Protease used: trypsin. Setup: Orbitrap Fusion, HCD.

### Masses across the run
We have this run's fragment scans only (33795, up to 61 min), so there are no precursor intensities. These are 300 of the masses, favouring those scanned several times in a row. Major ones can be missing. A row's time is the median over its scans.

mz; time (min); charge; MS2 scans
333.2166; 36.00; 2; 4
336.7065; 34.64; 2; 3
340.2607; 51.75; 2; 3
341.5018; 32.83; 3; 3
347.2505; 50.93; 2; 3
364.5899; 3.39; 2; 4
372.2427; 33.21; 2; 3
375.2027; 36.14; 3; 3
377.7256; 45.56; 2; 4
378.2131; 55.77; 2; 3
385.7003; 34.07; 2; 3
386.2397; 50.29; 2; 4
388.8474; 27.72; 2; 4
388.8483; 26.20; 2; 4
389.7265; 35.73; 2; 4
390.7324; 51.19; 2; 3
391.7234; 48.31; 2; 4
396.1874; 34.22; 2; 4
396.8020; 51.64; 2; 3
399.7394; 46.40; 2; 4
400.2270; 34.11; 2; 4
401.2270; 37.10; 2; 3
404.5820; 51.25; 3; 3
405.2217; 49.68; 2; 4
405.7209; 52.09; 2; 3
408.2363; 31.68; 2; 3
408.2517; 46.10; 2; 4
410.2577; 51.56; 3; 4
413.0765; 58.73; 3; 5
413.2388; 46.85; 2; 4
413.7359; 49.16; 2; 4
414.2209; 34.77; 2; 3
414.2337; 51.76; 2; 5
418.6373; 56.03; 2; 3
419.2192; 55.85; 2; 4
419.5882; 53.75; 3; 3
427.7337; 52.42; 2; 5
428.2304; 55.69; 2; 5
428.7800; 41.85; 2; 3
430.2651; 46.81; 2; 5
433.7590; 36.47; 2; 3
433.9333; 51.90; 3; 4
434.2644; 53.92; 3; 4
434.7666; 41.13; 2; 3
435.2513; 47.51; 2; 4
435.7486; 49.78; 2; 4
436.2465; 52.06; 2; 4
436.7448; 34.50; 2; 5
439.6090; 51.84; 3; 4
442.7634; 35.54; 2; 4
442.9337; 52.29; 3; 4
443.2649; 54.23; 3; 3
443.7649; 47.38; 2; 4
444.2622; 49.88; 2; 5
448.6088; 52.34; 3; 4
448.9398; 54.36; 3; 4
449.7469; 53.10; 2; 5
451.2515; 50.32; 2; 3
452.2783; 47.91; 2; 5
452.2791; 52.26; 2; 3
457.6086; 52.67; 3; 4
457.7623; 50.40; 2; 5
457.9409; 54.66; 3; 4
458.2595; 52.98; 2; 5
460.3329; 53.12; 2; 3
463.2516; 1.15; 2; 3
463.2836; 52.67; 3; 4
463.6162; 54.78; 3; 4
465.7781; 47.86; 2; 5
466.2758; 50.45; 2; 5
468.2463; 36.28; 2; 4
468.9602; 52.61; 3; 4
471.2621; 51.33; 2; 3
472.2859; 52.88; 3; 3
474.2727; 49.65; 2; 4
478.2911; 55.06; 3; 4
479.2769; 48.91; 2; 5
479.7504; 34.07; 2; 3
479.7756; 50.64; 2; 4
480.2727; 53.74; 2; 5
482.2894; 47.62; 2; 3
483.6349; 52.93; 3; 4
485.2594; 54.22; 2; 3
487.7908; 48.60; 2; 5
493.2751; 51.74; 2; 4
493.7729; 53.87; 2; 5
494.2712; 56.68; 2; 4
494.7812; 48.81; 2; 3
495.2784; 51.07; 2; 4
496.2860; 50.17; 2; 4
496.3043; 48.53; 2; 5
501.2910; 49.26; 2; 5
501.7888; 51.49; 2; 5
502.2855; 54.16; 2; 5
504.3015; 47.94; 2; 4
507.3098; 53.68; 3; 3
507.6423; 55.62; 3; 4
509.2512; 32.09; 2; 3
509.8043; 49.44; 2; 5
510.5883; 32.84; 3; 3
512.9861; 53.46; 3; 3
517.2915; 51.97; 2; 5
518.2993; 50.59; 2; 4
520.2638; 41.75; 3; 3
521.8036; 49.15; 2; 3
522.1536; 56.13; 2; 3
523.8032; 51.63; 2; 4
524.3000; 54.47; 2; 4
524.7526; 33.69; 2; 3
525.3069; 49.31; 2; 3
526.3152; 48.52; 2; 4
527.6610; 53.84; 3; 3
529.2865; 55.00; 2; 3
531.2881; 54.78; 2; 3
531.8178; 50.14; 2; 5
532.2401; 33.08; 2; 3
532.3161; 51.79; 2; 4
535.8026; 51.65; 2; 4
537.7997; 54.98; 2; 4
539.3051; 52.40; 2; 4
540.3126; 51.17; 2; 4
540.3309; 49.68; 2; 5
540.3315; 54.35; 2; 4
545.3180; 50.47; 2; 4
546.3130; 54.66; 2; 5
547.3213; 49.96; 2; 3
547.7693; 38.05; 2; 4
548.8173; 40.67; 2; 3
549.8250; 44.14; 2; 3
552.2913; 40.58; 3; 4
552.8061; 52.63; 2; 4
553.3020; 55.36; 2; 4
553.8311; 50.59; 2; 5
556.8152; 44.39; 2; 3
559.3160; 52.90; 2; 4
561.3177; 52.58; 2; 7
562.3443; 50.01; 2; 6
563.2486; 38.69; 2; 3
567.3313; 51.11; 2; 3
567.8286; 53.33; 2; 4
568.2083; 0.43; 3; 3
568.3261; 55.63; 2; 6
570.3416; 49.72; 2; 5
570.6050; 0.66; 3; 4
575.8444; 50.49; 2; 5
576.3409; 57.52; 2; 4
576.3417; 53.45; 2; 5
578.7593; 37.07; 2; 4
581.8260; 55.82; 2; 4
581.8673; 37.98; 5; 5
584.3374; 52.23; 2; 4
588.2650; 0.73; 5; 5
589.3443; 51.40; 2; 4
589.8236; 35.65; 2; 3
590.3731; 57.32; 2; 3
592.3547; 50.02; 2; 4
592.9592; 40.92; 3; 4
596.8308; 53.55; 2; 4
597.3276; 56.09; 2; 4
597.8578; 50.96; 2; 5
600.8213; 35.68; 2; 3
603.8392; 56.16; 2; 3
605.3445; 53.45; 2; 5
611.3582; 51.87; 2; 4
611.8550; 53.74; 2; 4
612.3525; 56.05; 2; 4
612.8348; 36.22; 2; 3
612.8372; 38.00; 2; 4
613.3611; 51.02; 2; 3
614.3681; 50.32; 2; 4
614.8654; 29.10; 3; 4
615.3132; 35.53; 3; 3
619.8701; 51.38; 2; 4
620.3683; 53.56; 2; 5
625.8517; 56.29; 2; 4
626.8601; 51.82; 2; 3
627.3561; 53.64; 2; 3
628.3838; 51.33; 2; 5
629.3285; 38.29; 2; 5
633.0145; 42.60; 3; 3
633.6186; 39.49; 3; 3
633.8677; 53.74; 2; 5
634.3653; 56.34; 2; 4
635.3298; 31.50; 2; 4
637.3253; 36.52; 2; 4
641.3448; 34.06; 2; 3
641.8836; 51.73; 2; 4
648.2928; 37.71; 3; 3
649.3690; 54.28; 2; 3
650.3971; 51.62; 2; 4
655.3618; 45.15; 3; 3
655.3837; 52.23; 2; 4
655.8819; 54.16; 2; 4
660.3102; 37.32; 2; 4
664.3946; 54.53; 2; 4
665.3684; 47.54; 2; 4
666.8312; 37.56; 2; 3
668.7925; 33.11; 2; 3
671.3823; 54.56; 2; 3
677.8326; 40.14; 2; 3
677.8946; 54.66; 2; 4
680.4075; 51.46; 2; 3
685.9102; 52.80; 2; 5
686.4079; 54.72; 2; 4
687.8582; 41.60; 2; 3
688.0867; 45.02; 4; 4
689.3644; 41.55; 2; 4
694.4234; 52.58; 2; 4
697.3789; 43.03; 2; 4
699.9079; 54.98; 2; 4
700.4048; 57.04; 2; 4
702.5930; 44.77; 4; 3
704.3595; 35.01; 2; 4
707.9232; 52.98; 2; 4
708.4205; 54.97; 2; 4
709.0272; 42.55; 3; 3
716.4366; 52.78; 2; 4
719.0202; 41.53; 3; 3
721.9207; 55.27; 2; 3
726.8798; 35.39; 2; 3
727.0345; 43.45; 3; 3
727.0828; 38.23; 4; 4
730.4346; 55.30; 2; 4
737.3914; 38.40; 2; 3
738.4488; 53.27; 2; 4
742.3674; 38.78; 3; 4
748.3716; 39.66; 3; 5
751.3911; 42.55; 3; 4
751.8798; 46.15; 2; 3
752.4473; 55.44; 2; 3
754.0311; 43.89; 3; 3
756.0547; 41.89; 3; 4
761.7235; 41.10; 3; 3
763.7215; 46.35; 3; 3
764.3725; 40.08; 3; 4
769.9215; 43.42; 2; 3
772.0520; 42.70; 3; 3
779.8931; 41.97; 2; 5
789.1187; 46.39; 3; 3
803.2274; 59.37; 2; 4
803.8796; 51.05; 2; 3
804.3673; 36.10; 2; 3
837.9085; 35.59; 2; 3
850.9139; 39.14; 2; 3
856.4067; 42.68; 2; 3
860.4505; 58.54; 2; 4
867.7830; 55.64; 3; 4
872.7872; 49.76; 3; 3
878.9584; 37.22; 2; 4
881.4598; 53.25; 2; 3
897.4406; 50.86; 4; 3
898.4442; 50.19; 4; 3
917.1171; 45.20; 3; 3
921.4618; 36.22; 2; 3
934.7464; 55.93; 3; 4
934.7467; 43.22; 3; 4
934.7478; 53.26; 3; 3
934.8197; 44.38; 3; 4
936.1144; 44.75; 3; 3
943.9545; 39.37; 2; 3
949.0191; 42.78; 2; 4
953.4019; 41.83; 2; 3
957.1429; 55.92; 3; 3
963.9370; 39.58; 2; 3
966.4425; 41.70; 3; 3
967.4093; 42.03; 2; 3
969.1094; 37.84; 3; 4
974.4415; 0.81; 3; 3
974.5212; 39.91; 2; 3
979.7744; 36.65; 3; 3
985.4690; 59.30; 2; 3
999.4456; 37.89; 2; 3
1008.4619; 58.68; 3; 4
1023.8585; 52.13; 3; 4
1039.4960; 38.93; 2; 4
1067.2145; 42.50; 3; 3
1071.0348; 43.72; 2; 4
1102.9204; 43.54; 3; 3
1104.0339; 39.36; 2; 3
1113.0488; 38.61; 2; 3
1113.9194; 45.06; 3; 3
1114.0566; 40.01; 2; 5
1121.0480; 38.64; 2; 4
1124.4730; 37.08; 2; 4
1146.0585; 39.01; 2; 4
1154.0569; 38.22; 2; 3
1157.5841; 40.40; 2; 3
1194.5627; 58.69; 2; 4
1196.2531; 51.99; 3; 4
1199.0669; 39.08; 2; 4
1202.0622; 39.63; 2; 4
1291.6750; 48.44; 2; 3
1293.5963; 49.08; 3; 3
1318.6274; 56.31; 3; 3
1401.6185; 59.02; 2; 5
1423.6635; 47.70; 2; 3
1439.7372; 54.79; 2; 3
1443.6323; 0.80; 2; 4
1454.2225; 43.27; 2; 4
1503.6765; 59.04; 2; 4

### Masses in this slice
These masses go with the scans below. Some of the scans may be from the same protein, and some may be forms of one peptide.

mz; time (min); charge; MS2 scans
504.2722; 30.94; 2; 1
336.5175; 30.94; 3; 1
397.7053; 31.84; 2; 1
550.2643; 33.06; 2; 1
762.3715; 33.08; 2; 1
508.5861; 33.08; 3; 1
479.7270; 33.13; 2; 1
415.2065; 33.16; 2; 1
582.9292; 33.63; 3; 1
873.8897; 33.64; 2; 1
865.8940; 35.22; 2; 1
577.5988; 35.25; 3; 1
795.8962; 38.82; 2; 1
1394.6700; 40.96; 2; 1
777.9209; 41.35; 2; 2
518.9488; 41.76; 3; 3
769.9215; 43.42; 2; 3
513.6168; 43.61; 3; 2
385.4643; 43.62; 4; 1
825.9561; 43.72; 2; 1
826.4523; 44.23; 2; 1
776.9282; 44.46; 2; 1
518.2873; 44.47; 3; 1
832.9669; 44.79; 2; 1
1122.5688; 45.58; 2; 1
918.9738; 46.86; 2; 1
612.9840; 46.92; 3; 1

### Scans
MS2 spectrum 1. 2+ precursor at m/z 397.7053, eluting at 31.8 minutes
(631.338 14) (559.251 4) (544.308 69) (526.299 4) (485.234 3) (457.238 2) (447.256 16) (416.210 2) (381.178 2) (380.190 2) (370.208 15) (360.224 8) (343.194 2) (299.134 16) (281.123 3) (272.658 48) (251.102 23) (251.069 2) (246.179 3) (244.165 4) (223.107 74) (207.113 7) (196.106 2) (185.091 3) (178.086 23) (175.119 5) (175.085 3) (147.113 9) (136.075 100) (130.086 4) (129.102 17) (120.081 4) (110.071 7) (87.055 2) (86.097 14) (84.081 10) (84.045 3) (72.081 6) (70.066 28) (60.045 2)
Candidate: YSPSNVK (confidence 99%)
Peak identities: 60.045 is immonium S, 70.066 is immonium P, 72.081 is immonium V, 84.081 is immonium K-NH3, 87.055 is immonium N, 129.102 is y_1-H2O, 130.086 is y_1-NH3, 136.075 is immonium Y, 147.113 is y_1, 185.091 is int SP, 223.107 is a_2, 246.179 is y_2, 251.102 is b_2, 272.658 is y_5++, 281.123 is int PSN-H2O, 299.134 is int PSN, 343.194 is y_3-NH3, 360.224 is y_3, 447.256 is y_4, 526.299 is y_5-H2O, 544.308 is y_5, 631.338 is y_6

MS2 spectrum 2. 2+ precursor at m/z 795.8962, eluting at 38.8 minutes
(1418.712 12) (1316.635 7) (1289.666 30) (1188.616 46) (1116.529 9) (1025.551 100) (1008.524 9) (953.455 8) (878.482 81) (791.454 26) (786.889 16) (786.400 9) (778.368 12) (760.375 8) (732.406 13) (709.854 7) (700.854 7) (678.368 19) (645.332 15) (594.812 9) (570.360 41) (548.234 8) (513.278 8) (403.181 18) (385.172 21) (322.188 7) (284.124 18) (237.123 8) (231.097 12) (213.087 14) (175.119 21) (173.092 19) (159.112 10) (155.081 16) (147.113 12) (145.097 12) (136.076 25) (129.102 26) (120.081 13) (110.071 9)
Candidate: ATETYFSLNNKFR (confidence 99%)
Peak identities: 120.081 is immonium F, 136.076 is immonium Y, 145.097 is a_2, 155.081 is b_2-H2O, 173.092 is b_2, 175.119 is y_1, 213.087 is int TE-H2O, 231.097 is int TE, 284.124 is b_3-H2O, 322.188 is y_2, 385.172 is b_4-H2O, 403.181 is b_4, 513.278 is y_8++, 548.234 is b_5-H2O, 594.812 is y_9++, 645.332 is y_10++, 678.368 is y_5, 700.854 is y_11-H2O++, 709.854 is y_11++, 760.375 is y_12++, 786.889 is precursor-H2O++, 791.454 is y_6, 878.482 is y_7, 1008.524 is y_8-NH3, 1025.551 is y_8, 1188.616 is y_9, 1289.666 is y_10, 1418.712 is y_11

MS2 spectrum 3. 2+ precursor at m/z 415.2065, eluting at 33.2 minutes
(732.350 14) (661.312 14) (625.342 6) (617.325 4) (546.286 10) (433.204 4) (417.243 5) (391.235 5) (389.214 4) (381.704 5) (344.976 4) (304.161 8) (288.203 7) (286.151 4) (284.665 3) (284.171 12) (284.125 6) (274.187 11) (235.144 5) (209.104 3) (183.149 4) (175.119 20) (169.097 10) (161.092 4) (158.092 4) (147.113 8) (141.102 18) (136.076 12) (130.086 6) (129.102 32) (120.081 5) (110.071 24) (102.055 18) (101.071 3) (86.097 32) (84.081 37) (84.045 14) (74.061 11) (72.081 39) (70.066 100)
Candidate: PADLEER (confidence 99%)
Peak identities: 70.066 is immonium P, 84.045 is immonium E-H2O, 86.097 is immonium L/I, 102.055 is immonium E, 141.102 is a_2, 158.092 is y_1-NH3, 169.097 is b_2, 175.119 is y_1, 284.125 is b_3, 286.151 is y_2-H2O, 304.161 is y_2, 433.204 is y_3, 546.286 is y_4, 661.312 is y_5, 732.350 is y_6

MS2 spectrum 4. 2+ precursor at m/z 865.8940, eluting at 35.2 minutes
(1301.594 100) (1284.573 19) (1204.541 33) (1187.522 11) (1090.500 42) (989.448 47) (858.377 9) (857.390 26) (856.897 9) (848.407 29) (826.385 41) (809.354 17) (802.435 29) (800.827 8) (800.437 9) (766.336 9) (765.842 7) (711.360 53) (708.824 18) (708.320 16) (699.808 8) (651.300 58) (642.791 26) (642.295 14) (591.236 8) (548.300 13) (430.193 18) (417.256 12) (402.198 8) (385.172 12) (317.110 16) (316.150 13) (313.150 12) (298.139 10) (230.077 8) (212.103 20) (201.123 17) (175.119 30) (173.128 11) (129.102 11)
Candidate: ISDNPNTYDYMNKR (confidence 99%)
Peak identities: 173.128 is a_2, 175.119 is y_1, 201.123 is b_2, 212.103 is int NP, 230.077 is int DN, 298.139 is b_3-H2O, 313.150 is int PNT, 316.150 is b_3, 317.110 is int SDN, 402.198 is a_4, 417.256 is y_3, 430.193 is b_4, 548.300 is y_4, 642.295 is y_10-H2O++, 642.791 is y_10-NH3++, 651.300 is y_10++, 699.808 is y_11-NH3++, 708.320 is y_11++, 708.824 is y_11++ M+1, 711.360 is y_5, 765.842 is y_12++, 809.354 is y_13++, 826.385 is y_6, 989.448 is y_7, 1090.500 is y_8, 1187.522 is y_9-NH3, 1204.541 is y_9, 1284.573 is y_10-NH3, 1301.594 is y_10

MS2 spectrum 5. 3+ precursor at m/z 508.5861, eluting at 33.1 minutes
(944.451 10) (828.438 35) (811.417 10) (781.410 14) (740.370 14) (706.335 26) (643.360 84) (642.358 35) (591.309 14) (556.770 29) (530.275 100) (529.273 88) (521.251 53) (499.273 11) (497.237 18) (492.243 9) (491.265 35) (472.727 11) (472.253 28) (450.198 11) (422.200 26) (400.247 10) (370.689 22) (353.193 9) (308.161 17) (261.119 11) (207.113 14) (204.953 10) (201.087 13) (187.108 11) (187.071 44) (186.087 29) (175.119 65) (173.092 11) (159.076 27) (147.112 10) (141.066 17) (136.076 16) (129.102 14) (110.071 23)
Candidate: NPTVAPTHDVTTDR (confidence 99%)
Peak identities: 110.071 is immonium H, 175.119 is y_1, 422.200 is y_7++, 472.727 is y_8++, 492.243 is y_4, 521.251 is y_9++, 556.770 is y_10++, 591.309 is y_5, 706.335 is y_6, 944.451 is y_8

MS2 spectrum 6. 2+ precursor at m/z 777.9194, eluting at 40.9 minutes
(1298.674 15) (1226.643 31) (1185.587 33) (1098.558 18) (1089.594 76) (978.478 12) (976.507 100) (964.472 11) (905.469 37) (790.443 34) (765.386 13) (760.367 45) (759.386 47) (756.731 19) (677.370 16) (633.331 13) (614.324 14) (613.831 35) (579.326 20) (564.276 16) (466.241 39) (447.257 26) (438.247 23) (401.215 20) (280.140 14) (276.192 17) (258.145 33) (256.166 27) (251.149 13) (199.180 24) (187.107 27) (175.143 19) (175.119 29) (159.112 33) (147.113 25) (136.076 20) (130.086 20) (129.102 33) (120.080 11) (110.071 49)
Candidate: SVAAHLADIIFP(ox)ER (confidence 45%)
Peak identities: 110.071 is immonium H, 120.080 is immonium F, 159.112 is a_2, 175.119 is y_1, 187.107 is b_2, 251.149 is int HL, 258.145 is b_3, 280.140 is int AAH, 438.247 is a_5, 466.241 is b_5, 564.276 is y_4, 579.326 is b_6, 613.831 is y_10++, 765.386 is b_8, 790.443 is y_6, 905.469 is y_7, 976.507 is y_8, 1089.594 is y_9, 1226.643 is y_10

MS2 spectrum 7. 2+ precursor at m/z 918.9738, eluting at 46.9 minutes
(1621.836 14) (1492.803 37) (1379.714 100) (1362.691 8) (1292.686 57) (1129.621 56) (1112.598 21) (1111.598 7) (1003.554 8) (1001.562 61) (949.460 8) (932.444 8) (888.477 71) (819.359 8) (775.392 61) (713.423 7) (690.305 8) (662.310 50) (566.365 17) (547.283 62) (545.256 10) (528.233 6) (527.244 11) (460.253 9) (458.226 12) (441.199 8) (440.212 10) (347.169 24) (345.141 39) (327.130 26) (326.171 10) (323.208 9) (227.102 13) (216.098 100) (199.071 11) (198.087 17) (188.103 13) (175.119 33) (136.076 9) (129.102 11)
Candidate: NTELSYQLLLDSIGDR (confidence 99%)
Peak identities: 136.076 is immonium Y, 175.119 is y_1, 188.103 is a_2, 198.087 is b_2-H2O, 199.071 is b_2-NH3, 216.098 is b_2, 327.130 is b_3-H2O, 345.141 is b_3, 347.169 is y_3, 440.212 is b_4-H2O, 441.199 is b_4-NH3, 458.226 is b_4, 460.253 is y_4, 527.244 is b_5-H2O, 528.233 is b_5-NH3, 545.256 is b_5, 547.283 is y_5, 662.310 is y_6, 690.305 is b_6-H2O, 775.392 is y_7, 819.359 is b_7-NH3, 888.477 is y_8, 932.444 is b_8-NH3, 949.460 is b_8, 1001.562 is y_9, 1112.598 is y_10-NH3, 1129.621 is y_10, 1292.686 is y_11, 1362.691 is y_12-NH3, 1379.714 is y_12, 1492.803 is y_13, 1621.836 is y_14

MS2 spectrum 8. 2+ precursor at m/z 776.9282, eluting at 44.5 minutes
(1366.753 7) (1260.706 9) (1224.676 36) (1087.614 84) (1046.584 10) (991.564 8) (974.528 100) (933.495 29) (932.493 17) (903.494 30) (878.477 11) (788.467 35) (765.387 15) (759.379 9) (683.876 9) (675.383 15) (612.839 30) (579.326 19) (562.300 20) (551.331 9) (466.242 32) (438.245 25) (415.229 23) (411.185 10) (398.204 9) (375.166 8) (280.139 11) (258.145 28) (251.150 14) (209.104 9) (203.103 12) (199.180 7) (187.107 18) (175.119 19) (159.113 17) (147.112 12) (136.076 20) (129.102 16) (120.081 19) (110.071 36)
Candidate: SVAAHLADIIFPE(me)R (confidence 90%)
Peak identities: 110.071 is immonium H, 120.081 is immonium F, 159.113 is a_2, 175.119 is y_1, 187.107 is b_2, 209.104 is int AH, 251.150 is int HL, 258.145 is b_3, 280.139 is int AAH, 398.204 is y_3-NH3, 415.229 is y_3, 438.245 is a_5, 466.242 is b_5, 551.331 is a_6, 562.300 is y_4, 579.326 is b_6, 612.839 is y_10++, 675.383 is y_5, 683.876 is y_12++, 765.387 is b_8, 788.467 is y_6, 878.477 is b_9, 903.494 is y_7, 974.528 is y_8, 991.564 is b_10, 1087.614 is y_9, 1224.676 is y_10, 1366.753 is y_12

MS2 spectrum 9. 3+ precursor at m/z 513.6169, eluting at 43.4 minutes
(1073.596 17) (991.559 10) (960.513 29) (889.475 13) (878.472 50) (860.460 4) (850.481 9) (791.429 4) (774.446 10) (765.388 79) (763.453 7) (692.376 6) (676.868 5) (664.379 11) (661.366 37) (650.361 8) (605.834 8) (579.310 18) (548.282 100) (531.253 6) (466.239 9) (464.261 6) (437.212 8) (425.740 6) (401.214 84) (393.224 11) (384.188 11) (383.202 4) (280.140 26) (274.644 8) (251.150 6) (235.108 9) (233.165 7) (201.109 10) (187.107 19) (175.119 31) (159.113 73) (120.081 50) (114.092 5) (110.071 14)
Compared with scan 8, this peptide measures about 14.01 Da lighter. The peaks in common include that scan's b_2, b_5, b_8, b_9, b_10 and y_1. Moved by the same mass: scan 8's y_3 to 401.214, y_4 to 548.282, y_5 to 661.366, y_6 to 774.446, y_7 to 889.475.
Candidate: SVAAHLADIIFPER (confidence 99%)
Peak identities: 110.071 is immonium H, 120.081 is immonium F, 159.113 is a_2, 175.119 is y_1, 187.107 is b_2, 201.109 is y_3++, 251.150 is int HL, 274.644 is y_4++, 280.140 is int AAH, 383.202 is y_3-H2O, 384.188 is y_3-NH3, 393.224 is int AAHL, 401.214 is y_3, 437.212 is int HLAD, 466.239 is b_5, 531.253 is y_4-NH3, 548.282 is y_4, 605.834 is y_10++, 650.361 is b_7, 661.366 is y_5, 676.868 is y_12++, 765.388 is b_8, 774.446 is y_6, 850.481 is a_9, 860.460 is b_9-H2O, 878.472 is b_9, 889.475 is y_7, 960.513 is y_8, 991.559 is b_10, 1073.596 is y_9

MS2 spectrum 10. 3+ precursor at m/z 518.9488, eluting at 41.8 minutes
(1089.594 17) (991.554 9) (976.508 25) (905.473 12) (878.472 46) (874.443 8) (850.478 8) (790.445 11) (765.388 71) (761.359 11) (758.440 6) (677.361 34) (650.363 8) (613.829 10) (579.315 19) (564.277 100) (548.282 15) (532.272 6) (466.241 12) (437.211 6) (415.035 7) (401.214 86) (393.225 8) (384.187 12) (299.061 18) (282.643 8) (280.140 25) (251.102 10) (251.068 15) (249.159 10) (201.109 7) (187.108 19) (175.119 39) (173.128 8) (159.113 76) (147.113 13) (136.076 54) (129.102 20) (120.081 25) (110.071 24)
Candidate: unknown

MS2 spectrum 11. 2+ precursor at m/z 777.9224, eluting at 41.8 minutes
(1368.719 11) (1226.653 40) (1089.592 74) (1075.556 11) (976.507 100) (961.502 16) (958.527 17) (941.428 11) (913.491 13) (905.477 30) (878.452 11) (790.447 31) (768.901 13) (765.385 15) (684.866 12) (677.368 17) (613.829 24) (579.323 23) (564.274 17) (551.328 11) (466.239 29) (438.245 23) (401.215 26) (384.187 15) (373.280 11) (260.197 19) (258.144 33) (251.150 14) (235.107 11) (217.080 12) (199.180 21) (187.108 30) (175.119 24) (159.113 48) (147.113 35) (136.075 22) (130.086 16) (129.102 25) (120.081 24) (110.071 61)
Candidate: no confident match

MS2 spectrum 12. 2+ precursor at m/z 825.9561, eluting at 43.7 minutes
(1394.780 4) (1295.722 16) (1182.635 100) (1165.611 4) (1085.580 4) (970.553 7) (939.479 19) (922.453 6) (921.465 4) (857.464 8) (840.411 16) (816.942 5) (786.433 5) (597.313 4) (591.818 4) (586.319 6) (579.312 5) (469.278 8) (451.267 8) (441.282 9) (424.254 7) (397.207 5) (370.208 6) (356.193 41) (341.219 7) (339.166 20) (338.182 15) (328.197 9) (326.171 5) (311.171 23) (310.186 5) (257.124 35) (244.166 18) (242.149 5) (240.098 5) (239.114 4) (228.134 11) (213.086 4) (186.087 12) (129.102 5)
Candidate: QGAVIPDIASLNEVPK (confidence 99%)
Peak identities: 129.102 is y_1-H2O, 186.087 is b_2, 213.086 is int PD, 228.134 is int LN, 239.114 is b_3-H2O, 240.098 is b_3-NH3, 244.166 is y_2, 257.124 is b_3, 326.171 is int IPD, 328.197 is a_4, 338.182 is b_4-H2O, 339.166 is b_4-NH3, 341.219 is int GAVI, 356.193 is b_4, 397.207 is int PDIA, 441.282 is a_5, 451.267 is b_5-H2O, 469.278 is b_5, 586.319 is y_5, 591.818 is y_11++, 786.433 is y_7, 816.942 is precursor-H2O++, 857.464 is y_8, 970.553 is y_9, 1085.580 is y_10, 1165.611 is y_11-NH3, 1182.635 is y_11, 1295.722 is y_12, 1394.780 is y_13

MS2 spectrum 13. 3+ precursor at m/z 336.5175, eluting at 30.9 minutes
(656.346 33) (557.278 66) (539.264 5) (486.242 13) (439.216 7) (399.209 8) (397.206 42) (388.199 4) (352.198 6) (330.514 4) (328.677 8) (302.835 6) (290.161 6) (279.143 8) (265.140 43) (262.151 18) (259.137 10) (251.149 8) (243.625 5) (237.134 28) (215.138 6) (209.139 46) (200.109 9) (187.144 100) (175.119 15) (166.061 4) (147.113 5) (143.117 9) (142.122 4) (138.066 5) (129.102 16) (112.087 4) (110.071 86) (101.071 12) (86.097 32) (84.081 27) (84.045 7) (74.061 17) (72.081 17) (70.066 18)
Candidate: TIHVASHSR (confidence 99%)
Peak identities: 72.081 is immonium V, 74.061 is a_1, 86.097 is immonium L/I, 110.071 is immonium H, 112.087 is immonium R-NH3, 175.119 is y_1, 187.144 is a_2, 200.109 is y_3++, 209.139 is int HV-CO, 215.138 is b_2, 237.134 is int HV, 243.625 is y_4++, 251.149 is int IH, 262.151 is y_2, 265.140 is y_7+++, 279.143 is y_5++, 302.835 is y_8+++, 328.677 is y_6++, 330.514 is precursor-H2O+++, 352.198 is b_3, 388.199 is y_7-H2O++, 397.206 is y_7++, 399.209 is y_3, 486.242 is y_4, 539.264 is y_5-H2O, 557.278 is y_5, 656.346 is y_6

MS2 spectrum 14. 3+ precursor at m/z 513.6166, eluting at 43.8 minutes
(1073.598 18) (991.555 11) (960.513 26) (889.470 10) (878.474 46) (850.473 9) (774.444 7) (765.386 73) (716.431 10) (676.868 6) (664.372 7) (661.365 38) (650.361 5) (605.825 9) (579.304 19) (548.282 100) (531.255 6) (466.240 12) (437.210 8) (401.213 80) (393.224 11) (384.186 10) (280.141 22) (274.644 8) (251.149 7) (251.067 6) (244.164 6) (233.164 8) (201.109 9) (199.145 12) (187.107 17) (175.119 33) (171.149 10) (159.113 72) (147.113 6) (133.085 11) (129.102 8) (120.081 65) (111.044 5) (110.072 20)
Same precursor as scan 9 and at about the same time. Shared peaks include that scan's y_4++, y_5, y_6, y_7, y_8, y_9, y_10++ and y_12++.
Candidate: SVAAHLADIIFPER (confidence 99%)
Peak identities: 110.072 is immonium H, 120.081 is immonium F, 159.113 is a_2, 175.119 is y_1, 187.107 is b_2, 201.109 is y_3++, 251.149 is int HL, 274.644 is y_4++, 280.141 is int AAH, 384.186 is y_3-NH3, 393.224 is int AAHL, 401.213 is y_3, 437.210 is int HLAD, 466.240 is b_5, 531.255 is y_4-NH3, 548.282 is y_4, 605.825 is y_10++, 650.361 is b_7, 661.365 is y_5, 676.868 is y_12++, 765.386 is b_8, 774.444 is y_6, 850.473 is a_9, 878.474 is b_9, 889.470 is y_7, 960.513 is y_8, 991.555 is b_10, 1073.598 is y_9

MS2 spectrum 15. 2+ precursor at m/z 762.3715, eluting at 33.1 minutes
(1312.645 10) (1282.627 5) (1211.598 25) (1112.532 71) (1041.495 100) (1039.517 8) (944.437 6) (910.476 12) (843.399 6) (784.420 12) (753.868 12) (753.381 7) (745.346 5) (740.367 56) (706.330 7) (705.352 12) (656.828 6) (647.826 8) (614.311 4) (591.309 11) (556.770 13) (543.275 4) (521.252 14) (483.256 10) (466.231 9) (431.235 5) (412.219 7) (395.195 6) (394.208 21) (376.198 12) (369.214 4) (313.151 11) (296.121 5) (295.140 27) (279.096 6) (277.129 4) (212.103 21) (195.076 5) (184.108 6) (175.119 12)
Same neutral mass as scan 5, at another charge and at about the same time. Shared peaks include scan 5's y_1, y_5, y_6, y_8, y_9++ and y_10++.
Candidate: NPTVAPTHDVTTDR (confidence 99%)
Peak identities: 175.119 is y_1, 184.108 is a_2, 195.076 is b_2-NH3, 212.103 is b_2, 295.140 is b_3-H2O, 296.121 is b_3-NH3, 313.151 is b_3, 369.214 is int PTVA, 394.208 is b_4-H2O, 395.195 is b_4-NH3, 412.219 is b_4, 466.231 is b_5-NH3, 483.256 is b_5, 521.252 is y_9++, 556.770 is y_10++, 591.309 is y_5, 647.826 is y_12-H2O++, 656.828 is y_12++, 705.352 is y_13++, 706.330 is y_6, 753.868 is precursor-NH3++, 843.399 is y_7, 944.437 is y_8, 1041.495 is y_9, 1112.532 is y_10, 1211.598 is y_11, 1312.645 is y_12

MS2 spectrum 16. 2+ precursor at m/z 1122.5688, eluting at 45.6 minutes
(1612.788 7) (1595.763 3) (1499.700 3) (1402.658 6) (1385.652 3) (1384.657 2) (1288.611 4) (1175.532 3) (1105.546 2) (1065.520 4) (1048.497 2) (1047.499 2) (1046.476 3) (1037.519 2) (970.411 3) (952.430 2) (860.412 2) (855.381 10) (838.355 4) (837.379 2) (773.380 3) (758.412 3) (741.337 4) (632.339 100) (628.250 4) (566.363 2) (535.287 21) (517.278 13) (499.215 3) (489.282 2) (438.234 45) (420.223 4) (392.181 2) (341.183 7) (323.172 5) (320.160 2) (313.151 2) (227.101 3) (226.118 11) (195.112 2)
Candidate: GVYLDPQSGEELNPIPPPPQP (confidence 99%)
Peak identities: 195.112 is int PP, 226.118 is y_2-H2O, 227.101 is y_2-NH3, 313.151 is int PQS, 320.160 is b_3, 323.172 is y_3-H2O, 341.183 is y_3, 392.181 is int YLD, 420.223 is y_4-H2O, 438.234 is y_4, 499.215 is int PQSGE, 517.278 is int PPPPQ, 535.287 is y_5, 632.339 is y_6, 773.380 is b_7, 860.412 is b_8, 1046.476 is b_10, 1175.532 is b_11, 1288.611 is b_12, 1402.658 is b_13, 1499.700 is b_14, 1595.763 is b_15-NH3, 1612.788 is b_15

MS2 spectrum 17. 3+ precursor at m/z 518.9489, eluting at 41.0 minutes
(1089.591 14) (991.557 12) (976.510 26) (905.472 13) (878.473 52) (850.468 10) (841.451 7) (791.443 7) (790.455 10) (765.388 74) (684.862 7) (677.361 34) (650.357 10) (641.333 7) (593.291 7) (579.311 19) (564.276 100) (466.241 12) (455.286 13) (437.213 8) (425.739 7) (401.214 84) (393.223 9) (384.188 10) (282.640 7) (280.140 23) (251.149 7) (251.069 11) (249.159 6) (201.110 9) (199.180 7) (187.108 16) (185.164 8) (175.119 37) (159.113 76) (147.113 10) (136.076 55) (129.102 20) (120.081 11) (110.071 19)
Candidate: no confident match

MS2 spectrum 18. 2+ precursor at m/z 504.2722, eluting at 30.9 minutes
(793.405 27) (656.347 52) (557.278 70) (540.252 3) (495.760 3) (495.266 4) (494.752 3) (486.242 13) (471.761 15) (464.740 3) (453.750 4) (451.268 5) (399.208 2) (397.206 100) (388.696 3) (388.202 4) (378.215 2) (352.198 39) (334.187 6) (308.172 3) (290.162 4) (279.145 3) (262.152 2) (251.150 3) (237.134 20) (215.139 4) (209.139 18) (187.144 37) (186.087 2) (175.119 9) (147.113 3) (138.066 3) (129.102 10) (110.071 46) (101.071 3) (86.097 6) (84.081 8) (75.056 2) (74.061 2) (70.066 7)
The same neutral mass as scan 13, at another charge and at about the same time. The peaks in common include that scan's y_1, y_2, y_3, y_4, y_5, y_5++, y_6 and y_7++.
Candidate: TIHVASHSR (confidence 99%)
Peak identities: 74.061 is a_1, 86.097 is immonium L/I, 110.071 is immonium H, 175.119 is y_1, 187.144 is a_2, 209.139 is int HV-CO, 215.139 is b_2, 237.134 is int HV, 251.150 is int IH, 262.152 is y_2, 279.145 is y_5++, 308.172 is int HVA, 334.187 is b_3-H2O, 352.198 is b_3, 388.202 is y_7-H2O++, 388.696 is y_7-NH3++, 397.206 is y_7++, 399.208 is y_3, 451.268 is b_4, 453.750 is y_8++, 486.242 is y_4, 495.266 is precursor-H2O++, 495.760 is precursor-NH3++, 540.252 is y_5-NH3, 557.278 is y_5, 656.347 is y_6, 793.405 is y_7

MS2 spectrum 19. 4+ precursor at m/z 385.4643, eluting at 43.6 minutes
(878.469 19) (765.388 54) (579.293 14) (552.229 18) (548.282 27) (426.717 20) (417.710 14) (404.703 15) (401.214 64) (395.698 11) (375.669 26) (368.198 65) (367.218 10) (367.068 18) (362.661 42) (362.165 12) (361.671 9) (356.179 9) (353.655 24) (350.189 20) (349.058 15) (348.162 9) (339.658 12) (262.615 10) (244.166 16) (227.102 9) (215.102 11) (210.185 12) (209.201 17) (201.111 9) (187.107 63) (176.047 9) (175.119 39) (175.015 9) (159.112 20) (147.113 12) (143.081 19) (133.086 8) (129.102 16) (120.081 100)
Same neutral mass as scan 14, at another charge and at about the same time. The peaks in common include scan 14's b_2, b_8, b_9, y_1, y_3, y_3++ and y_4.
Candidate: SVAAHLADIIFPER (confidence 90%)
Peak identities: 120.081 is immonium F, 143.081 is int AA, 159.112 is a_2, 175.119 is y_1, 187.107 is b_2, 201.111 is y_3++, 227.102 is int PE, 401.214 is y_3, 548.282 is y_4, 765.388 is b_8, 878.469 is b_9

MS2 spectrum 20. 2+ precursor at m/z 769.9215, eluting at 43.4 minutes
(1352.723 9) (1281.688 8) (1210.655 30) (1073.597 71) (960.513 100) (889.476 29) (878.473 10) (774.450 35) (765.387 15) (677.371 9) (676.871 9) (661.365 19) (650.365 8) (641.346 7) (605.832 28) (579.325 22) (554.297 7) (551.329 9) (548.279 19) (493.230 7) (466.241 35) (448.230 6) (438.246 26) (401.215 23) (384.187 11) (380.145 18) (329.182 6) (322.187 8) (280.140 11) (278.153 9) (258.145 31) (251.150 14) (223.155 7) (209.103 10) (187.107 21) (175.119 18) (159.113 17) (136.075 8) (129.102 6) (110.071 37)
The same neutral mass as scan 19, in a different charge state and at about the same time. The peaks in common include scan 19's b_2, b_8, b_9, y_1, y_3 and y_4.
Candidate: SVAAHLADIIFPER (confidence 99%)
Peak identities: 110.071 is immonium H, 159.113 is a_2, 175.119 is y_1, 187.107 is b_2, 209.103 is int AH, 223.155 is int HL-CO, 251.150 is int HL, 258.145 is b_3, 280.140 is int AAH, 322.187 is int AHL, 329.182 is b_4, 384.187 is y_3-NH3, 401.215 is y_3, 438.246 is a_5, 448.230 is b_5-H2O, 466.241 is b_5, 548.279 is y_4, 551.329 is a_6, 579.325 is b_6, 605.832 is y_10++, 641.346 is y_11++, 650.365 is b_7, 661.365 is y_5, 676.871 is y_12++, 677.371 is y_12++ M+1, 765.387 is b_8, 774.450 is y_6, 878.473 is b_9, 889.476 is y_7, 960.513 is y_8, 1073.597 is y_9, 1210.655 is y_10, 1281.688 is y_11, 1352.723 is y_12

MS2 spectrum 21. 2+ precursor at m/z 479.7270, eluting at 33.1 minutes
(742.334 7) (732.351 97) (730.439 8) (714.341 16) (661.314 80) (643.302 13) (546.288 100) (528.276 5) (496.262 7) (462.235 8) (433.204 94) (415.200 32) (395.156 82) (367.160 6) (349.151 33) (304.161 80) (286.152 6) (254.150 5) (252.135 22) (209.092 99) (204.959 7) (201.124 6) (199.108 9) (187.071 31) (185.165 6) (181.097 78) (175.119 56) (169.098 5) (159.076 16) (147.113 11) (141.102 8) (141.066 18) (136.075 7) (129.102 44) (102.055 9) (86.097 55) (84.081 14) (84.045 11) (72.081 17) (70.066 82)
Relative to scan 3, this peptide measures about 129.04 Da heavier. Recurring here: scan 3's y_1, y_2, y_3, y_4, y_5 and y_6.
Candidate: EPADLEER (confidence 99%)
Peak identities: 70.066 is immonium P, 84.045 is immonium E-H2O, 86.097 is immonium L/I, 102.055 is a_1, 141.102 is int PA-CO, 159.076 is int AD-CO, 169.098 is int PA, 175.119 is y_1, 187.071 is int AD, 199.108 is a_2, 209.092 is b_2-H2O, 286.152 is y_2-H2O, 304.161 is y_2, 395.156 is b_4-H2O, 433.204 is y_3, 528.276 is y_4-H2O, 546.288 is y_4, 643.302 is y_5-H2O, 661.314 is y_5, 714.341 is y_6-H2O, 732.351 is y_6

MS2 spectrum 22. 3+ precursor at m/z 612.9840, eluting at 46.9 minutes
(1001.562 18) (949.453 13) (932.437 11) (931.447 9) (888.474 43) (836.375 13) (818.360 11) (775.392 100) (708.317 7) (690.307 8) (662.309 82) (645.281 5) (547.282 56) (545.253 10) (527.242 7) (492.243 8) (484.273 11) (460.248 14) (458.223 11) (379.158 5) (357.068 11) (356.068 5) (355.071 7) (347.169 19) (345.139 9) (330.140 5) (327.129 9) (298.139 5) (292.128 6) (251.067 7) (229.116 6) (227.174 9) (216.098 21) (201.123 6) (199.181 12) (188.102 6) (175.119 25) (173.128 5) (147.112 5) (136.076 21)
The same neutral mass as scan 7, at another charge and at about the same time. Recurring here: scan 7's y_1, y_3, y_4, y_5, y_6, y_7, y_8 and y_9.
Candidate: NTELSYQLLLDSIGDR (confidence 99%)
Peak identities: 136.076 is immonium Y, 173.128 is int LS-CO, 175.119 is y_1, 188.102 is a_2, 199.181 is int LL-CO, 201.123 is int LS, 216.098 is b_2, 227.174 is int LL, 229.116 is int LD, 292.128 is int YQ, 327.129 is b_3-H2O, 330.140 is y_3-NH3, 345.139 is b_3, 347.169 is y_3, 379.158 is int SYQ, 458.223 is b_4, 460.248 is y_4, 492.243 is int LSYQ, 527.242 is b_5-H2O, 545.253 is b_5, 547.282 is y_5, 645.281 is y_6-NH3, 662.309 is y_6, 690.307 is b_6-H2O, 708.317 is b_6, 775.392 is y_7, 818.360 is b_7-H2O, 836.375 is b_7, 888.474 is y_8, 931.447 is b_8-H2O, 932.437 is b_8-NH3, 949.453 is b_8, 1001.562 is y_9

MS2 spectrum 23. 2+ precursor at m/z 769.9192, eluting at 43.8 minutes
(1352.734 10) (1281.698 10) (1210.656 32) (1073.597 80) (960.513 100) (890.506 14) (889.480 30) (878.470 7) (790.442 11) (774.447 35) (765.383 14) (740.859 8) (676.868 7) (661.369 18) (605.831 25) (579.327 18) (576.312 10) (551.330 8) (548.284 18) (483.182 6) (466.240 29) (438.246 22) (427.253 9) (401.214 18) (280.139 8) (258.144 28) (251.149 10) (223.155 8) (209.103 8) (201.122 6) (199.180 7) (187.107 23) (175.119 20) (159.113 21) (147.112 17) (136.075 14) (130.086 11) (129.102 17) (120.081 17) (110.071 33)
Same neutral mass as scan 14, at another charge and at about the same time. Recurring here: that scan's y_4, y_5, y_6, y_7, y_8, y_9, y_10++ and y_12++.
Candidate: SVAAHLADIIFPER (confidence 99%)
Peak identities: 110.071 is immonium H, 120.081 is immonium F, 159.113 is a_2, 175.119 is y_1, 187.107 is b_2, 209.103 is int AH, 223.155 is int HL-CO, 251.149 is int HL, 258.144 is b_3, 280.139 is int AAH, 401.214 is y_3, 438.246 is a_5, 466.240 is b_5, 548.284 is y_4, 551.330 is a_6, 579.327 is b_6, 605.831 is y_10++, 661.369 is y_5, 676.868 is y_12++, 765.383 is b_8, 774.447 is y_6, 878.470 is b_9, 889.480 is y_7, 960.513 is y_8, 1073.597 is y_9, 1210.656 is y_10, 1281.698 is y_11, 1352.734 is y_12

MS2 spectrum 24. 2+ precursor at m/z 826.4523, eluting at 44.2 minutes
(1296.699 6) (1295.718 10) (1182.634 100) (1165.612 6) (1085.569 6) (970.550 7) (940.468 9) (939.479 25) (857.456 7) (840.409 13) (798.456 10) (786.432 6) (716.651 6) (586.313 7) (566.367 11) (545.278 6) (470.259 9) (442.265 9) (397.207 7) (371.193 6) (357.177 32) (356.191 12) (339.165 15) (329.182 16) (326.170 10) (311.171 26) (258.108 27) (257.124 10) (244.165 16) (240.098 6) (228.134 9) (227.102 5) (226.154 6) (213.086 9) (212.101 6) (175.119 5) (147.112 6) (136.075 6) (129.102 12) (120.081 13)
Compared with scan 12, this peptide measures about 0.99 Da heavier. The peaks in common include scan 12's y_2, y_5, y_7, y_9, y_10, y_11 and y_12. Shifted by that mass: that scan's b_4 to 357.177, b_5 to 470.259.
Candidate: Q(deam)GAVIPDIASLNEVPK (confidence 98%)
Peak identities: 129.102 is y_1-H2O, 147.112 is y_1, 213.086 is int PD, 226.154 is y_2-H2O, 228.134 is int LN, 240.098 is b_3-H2O, 244.165 is y_2, 258.108 is b_3, 326.170 is int IPD, 329.182 is a_4, 339.165 is b_4-H2O, 357.177 is b_4, 397.207 is int PDIA, 442.265 is a_5, 470.259 is b_5, 586.313 is y_5, 786.432 is y_7, 970.550 is y_9, 1085.569 is y_10, 1165.612 is y_11-NH3, 1182.634 is y_11, 1295.718 is y_12

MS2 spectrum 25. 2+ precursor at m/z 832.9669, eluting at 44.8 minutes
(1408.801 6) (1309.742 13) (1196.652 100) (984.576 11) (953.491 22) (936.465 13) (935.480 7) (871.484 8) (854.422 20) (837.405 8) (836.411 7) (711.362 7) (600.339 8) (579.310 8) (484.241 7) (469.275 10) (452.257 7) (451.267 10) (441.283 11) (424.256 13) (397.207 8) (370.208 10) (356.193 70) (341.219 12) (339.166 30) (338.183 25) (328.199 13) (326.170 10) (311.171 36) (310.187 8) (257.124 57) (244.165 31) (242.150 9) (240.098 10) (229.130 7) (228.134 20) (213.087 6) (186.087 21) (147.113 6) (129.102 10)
Against scan 12, this peptide measures about 14.02 Da heavier. The peaks in common include scan 12's b_2, b_3, b_4, b_5 and y_2. Shifted by that mass: scan 12's y_5 to 600.339, y_8 to 871.484, y_9 to 984.576, y_11 to 1196.652, y_12 to 1309.742.
Candidate: QGAVIPDIASLNE(me)VPK (confidence 85%)
Peak identities: 129.102 is y_1-H2O, 147.113 is y_1, 186.087 is b_2, 213.087 is int PD, 228.134 is int LN, 229.130 is a_3, 240.098 is b_3-NH3, 244.165 is y_2, 257.124 is b_3, 326.170 is int IPD, 328.199 is a_4, 338.183 is b_4-H2O, 339.166 is b_4-NH3, 341.219 is int GAVI, 356.193 is b_4, 397.207 is int PDIA, 441.283 is a_5, 451.267 is b_5-H2O, 469.275 is b_5, 484.241 is int PDIAS, 600.339 is y_5, 871.484 is y_8, 935.480 is b_10-NH3, 984.576 is y_9, 1196.652 is y_11, 1309.742 is y_12, 1408.801 is y_13

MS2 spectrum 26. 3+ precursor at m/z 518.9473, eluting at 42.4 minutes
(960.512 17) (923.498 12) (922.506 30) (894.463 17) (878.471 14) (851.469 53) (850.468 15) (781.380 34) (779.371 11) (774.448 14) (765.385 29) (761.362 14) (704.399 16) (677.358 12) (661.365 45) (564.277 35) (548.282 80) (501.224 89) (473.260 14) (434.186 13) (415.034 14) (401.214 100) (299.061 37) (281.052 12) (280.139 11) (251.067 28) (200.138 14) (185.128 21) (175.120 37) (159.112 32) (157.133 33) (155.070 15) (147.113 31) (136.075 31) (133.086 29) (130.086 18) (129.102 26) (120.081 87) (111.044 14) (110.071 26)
Candidate: SVAAH(ox)LADIIFPER (confidence 35%)
Peak identities: 110.071 is immonium H, 120.081 is immonium F, 157.133 is int LA-CO, 159.112 is a_2, 175.120 is y_1, 185.128 is int LA, 401.214 is y_3, 548.282 is y_4, 661.365 is y_5, 774.448 is y_6, 781.380 is b_8, 894.463 is b_9, 960.512 is y_8

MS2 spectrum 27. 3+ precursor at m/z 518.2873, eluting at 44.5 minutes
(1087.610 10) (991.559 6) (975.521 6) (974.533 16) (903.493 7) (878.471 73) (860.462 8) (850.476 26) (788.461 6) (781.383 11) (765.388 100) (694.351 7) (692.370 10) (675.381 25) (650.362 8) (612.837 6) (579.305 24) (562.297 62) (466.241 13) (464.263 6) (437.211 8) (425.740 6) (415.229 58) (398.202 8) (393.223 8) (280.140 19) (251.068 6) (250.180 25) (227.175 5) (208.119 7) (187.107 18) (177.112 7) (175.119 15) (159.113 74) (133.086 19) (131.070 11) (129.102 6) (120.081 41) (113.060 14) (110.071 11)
Same neutral mass as scan 8, in a different charge state and at about the same time. Shared peaks include scan 8's y_3, y_4, y_5, y_6, y_7, y_8, y_9 and y_10++.
Candidate: SVAAHLADIIFPE(me)R (confidence 90%)
Peak identities: 110.071 is immonium H, 120.081 is immonium F, 159.113 is a_2, 175.119 is y_1, 187.107 is b_2, 208.119 is y_3++, 227.175 is int II, 280.140 is int AAH, 393.223 is int AAHL, 398.202 is y_3-NH3, 415.229 is y_3, 437.211 is int HLAD, 466.241 is b_5, 562.297 is y_4, 612.837 is y_10++, 650.362 is b_7, 675.381 is y_5, 765.388 is b_8, 788.461 is y_6, 850.476 is a_9, 860.462 is b_9-H2O, 878.471 is b_9, 903.493 is y_7, 974.533 is y_8, 991.559 is b_10, 1087.610 is y_9

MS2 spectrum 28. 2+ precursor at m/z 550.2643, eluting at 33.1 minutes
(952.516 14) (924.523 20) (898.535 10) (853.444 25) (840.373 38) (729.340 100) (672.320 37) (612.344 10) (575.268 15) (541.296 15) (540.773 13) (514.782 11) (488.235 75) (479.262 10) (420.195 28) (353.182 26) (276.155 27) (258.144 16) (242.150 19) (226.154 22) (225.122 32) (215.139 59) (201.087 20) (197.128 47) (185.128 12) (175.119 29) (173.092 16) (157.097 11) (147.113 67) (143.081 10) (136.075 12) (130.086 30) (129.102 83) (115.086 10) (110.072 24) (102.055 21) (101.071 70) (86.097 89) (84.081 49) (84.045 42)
Candidate: ELQGPSPDEK (confidence 99%)
Peak identities: 84.045 is immonium E-H2O, 84.081 is immonium K-NH3, 86.097 is immonium L/I, 101.071 is immonium Q, 102.055 is a_1, 129.102 is y_1-H2O, 130.086 is y_1-NH3, 147.113 is y_1, 215.139 is a_2, 225.122 is b_2-H2O, 242.150 is int LQ, 258.144 is y_2-H2O, 276.155 is y_2, 353.182 is b_3-H2O, 420.195 is y_8-H2O++, 488.235 is y_4, 575.268 is y_5, 672.320 is y_6, 729.340 is y_7, 840.373 is y_8-NH3

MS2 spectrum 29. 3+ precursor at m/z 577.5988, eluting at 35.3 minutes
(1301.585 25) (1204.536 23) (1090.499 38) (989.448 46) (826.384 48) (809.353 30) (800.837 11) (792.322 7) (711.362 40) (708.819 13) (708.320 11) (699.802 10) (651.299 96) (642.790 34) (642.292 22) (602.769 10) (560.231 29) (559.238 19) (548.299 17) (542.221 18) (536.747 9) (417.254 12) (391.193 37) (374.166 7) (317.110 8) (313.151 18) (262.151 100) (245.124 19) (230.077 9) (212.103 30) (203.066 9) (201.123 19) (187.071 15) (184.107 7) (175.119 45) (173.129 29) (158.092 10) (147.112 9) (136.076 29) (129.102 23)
The same neutral mass as scan 4, at another charge and at about the same time. Shared peaks include scan 4's y_6, y_7, y_8, y_9, y_10, y_10++, y_11++ and y_13++.
Candidate: ISDNPNTYDYMNKR (confidence 99%)
Peak identities: 136.076 is immonium Y, 158.092 is y_1-NH3, 173.129 is a_2, 175.119 is y_1, 184.107 is int NP-CO, 201.123 is b_2, 203.066 is int SD, 212.103 is int NP, 230.077 is int DN, 313.151 is int PNT, 317.110 is int SDN, 417.254 is y_3, 536.747 is y_8-H2O++, 548.299 is y_4, 602.769 is y_9++, 642.292 is y_10-H2O++, 642.790 is y_10-NH3++, 651.299 is y_10++, 699.802 is y_11-NH3++, 708.320 is y_11++, 708.819 is y_11++ M+1, 711.362 is y_5, 800.837 is y_13-NH3++, 809.353 is y_13++, 826.384 is y_6, 989.448 is y_7, 1090.499 is y_8, 1204.536 is y_9, 1301.585 is y_10

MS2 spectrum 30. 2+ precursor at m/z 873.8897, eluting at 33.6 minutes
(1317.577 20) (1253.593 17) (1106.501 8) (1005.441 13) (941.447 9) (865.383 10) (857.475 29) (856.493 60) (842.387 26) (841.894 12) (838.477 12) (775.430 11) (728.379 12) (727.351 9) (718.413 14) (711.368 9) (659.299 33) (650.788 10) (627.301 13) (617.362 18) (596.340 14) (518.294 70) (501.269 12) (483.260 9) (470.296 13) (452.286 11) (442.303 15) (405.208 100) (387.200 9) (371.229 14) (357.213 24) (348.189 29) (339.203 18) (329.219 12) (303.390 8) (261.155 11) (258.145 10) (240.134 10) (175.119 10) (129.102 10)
Compared with scan 29, this peptide measures about 15.99 Da heavier. Shared peaks include that scan's y_1. Shifted by that mass: that scan's y_5 to 727.351, y_6 to 842.387, y_7 to 1005.441, y_8 to 1106.501, y_10 to 1317.577.
Candidate: ISDNPNTYDYM(ox)NKR (confidence 90%)
Peak identities: 175.119 is y_1, 627.301 is y_10-CH4SO++, 650.788 is y_10-NH3++, 659.299 is y_10++, 727.351 is y_5, 841.894 is precursor-CH4SO++, 842.387 is y_6, 865.383 is precursor-NH3++, 941.447 is y_7-CH4SO, 1005.441 is y_7, 1106.501 is y_8, 1253.593 is y_10-CH4SO, 1317.577 is y_10

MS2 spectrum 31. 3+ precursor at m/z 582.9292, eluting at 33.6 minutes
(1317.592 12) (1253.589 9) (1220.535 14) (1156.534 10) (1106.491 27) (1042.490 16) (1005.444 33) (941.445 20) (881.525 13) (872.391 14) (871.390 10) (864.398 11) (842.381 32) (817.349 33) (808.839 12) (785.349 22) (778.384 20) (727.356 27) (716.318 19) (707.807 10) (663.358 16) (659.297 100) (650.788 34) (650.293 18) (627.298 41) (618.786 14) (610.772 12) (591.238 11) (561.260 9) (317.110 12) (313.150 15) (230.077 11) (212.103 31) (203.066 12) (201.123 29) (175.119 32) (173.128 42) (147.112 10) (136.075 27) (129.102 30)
The same neutral mass as scan 30, at another charge and at about the same time. The peaks in common include scan 30's y_1, y_5, y_6, y_7, y_8, y_10 and y_10++.
Candidate: ISDNPNTYDYM(ox)NKR (confidence 99%)
Peak identities: 136.075 is immonium Y, 173.128 is a_2, 175.119 is y_1, 201.123 is b_2, 203.066 is int SD, 212.103 is int NP, 230.077 is int DN, 313.150 is int PNT, 317.110 is int SDN, 591.238 is int PNTYD, 610.772 is y_9++, 627.298 is y_10-CH4SO++, 650.293 is y_10-H2O++, 650.788 is y_10-NH3++, 659.297 is y_10++, 663.358 is y_5-CH4SO, 707.807 is y_11-NH3++, 716.318 is y_11++, 727.356 is y_5, 778.384 is y_6-CH4SO, 785.349 is y_13-CH4SO++, 808.839 is y_13-NH3++, 817.349 is y_13++, 842.381 is y_6, 941.445 is y_7-CH4SO, 1005.444 is y_7, 1042.490 is y_8-CH4SO, 1106.491 is y_8, 1156.534 is y_9-CH4SO, 1220.535 is y_9, 1253.589 is y_10-CH4SO, 1317.592 is y_10

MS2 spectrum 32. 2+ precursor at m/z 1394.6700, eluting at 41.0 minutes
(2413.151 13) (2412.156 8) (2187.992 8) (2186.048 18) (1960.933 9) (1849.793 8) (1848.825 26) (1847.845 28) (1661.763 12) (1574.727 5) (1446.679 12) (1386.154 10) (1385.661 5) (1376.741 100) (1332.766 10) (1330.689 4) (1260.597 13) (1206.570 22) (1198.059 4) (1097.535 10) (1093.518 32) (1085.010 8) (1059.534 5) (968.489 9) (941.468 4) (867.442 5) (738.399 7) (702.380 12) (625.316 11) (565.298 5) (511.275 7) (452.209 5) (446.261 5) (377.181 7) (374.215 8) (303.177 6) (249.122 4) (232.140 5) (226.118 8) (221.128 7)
Candidate: TFQPEPQIGESQWYETEINHAAGR (confidence 90%)
Peak identities: 221.128 is a_2, 226.118 is int QP, 232.140 is y_2, 249.122 is b_2, 303.177 is y_3, 374.215 is y_4, 377.181 is b_3, 511.275 is y_5, 565.298 is int PEPQI, 625.316 is y_6, 738.399 is y_7, 867.442 is y_8, 941.468 is b_8, 968.489 is y_9, 1085.010 is y_19-NH3++, 1093.518 is y_19++, 1097.535 is y_10, 1198.059 is y_21-NH3++, 1206.570 is y_21++, 1260.597 is y_11, 1385.661 is precursor-H2O++, 1386.154 is precursor-NH3++, 1446.679 is y_12, 1574.727 is y_13, 1661.763 is y_14, 1847.845 is y_16, 1960.933 is y_17, 2186.048 is y_19

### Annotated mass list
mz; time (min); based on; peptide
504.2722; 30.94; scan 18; TIHVASHSR
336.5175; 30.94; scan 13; TIHVASHSR
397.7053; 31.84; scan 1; YSPSNVK
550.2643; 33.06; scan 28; ELQGPSPDEK
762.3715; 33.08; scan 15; NPTVAPTHDVTTDR
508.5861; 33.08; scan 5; NPTVAPTHDVTTDR
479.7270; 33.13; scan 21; EPADLEER
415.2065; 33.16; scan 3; PADLEER
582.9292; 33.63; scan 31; ISDNPNTYDYM(ox)NKR
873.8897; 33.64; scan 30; ISDNPNTYDYM(ox)NKR
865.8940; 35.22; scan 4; ISDNPNTYDYMNKR
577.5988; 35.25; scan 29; ISDNPNTYDYMNKR
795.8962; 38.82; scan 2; ATETYFSLNNKFR
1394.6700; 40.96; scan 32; TFQPEPQIGESQWYETEINHAAGR
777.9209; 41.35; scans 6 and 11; SVAAHLADIIFP(ox)ER (only a guess)
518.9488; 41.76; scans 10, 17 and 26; SVAAH(ox)LADIIFPER (only a guess)
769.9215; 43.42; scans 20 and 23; SVAAHLADIIFPER
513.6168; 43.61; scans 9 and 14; SVAAHLADIIFPER
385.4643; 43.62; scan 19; SVAAHLADIIFPER
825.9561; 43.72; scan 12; QGAVIPDIASLNEVPK
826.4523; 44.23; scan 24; Q(deam)GAVIPDIASLNEVPK
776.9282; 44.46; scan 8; SVAAHLADIIFPE(me)R
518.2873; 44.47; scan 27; SVAAHLADIIFPE(me)R
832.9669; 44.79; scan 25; QGAVIPDIASLNE(me)VPK
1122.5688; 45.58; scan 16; GVYLDPQSGEELNPIPPPPQP
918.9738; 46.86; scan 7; NTELSYQLLLDSIGDR
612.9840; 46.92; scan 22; NTELSYQLLLDSIGDR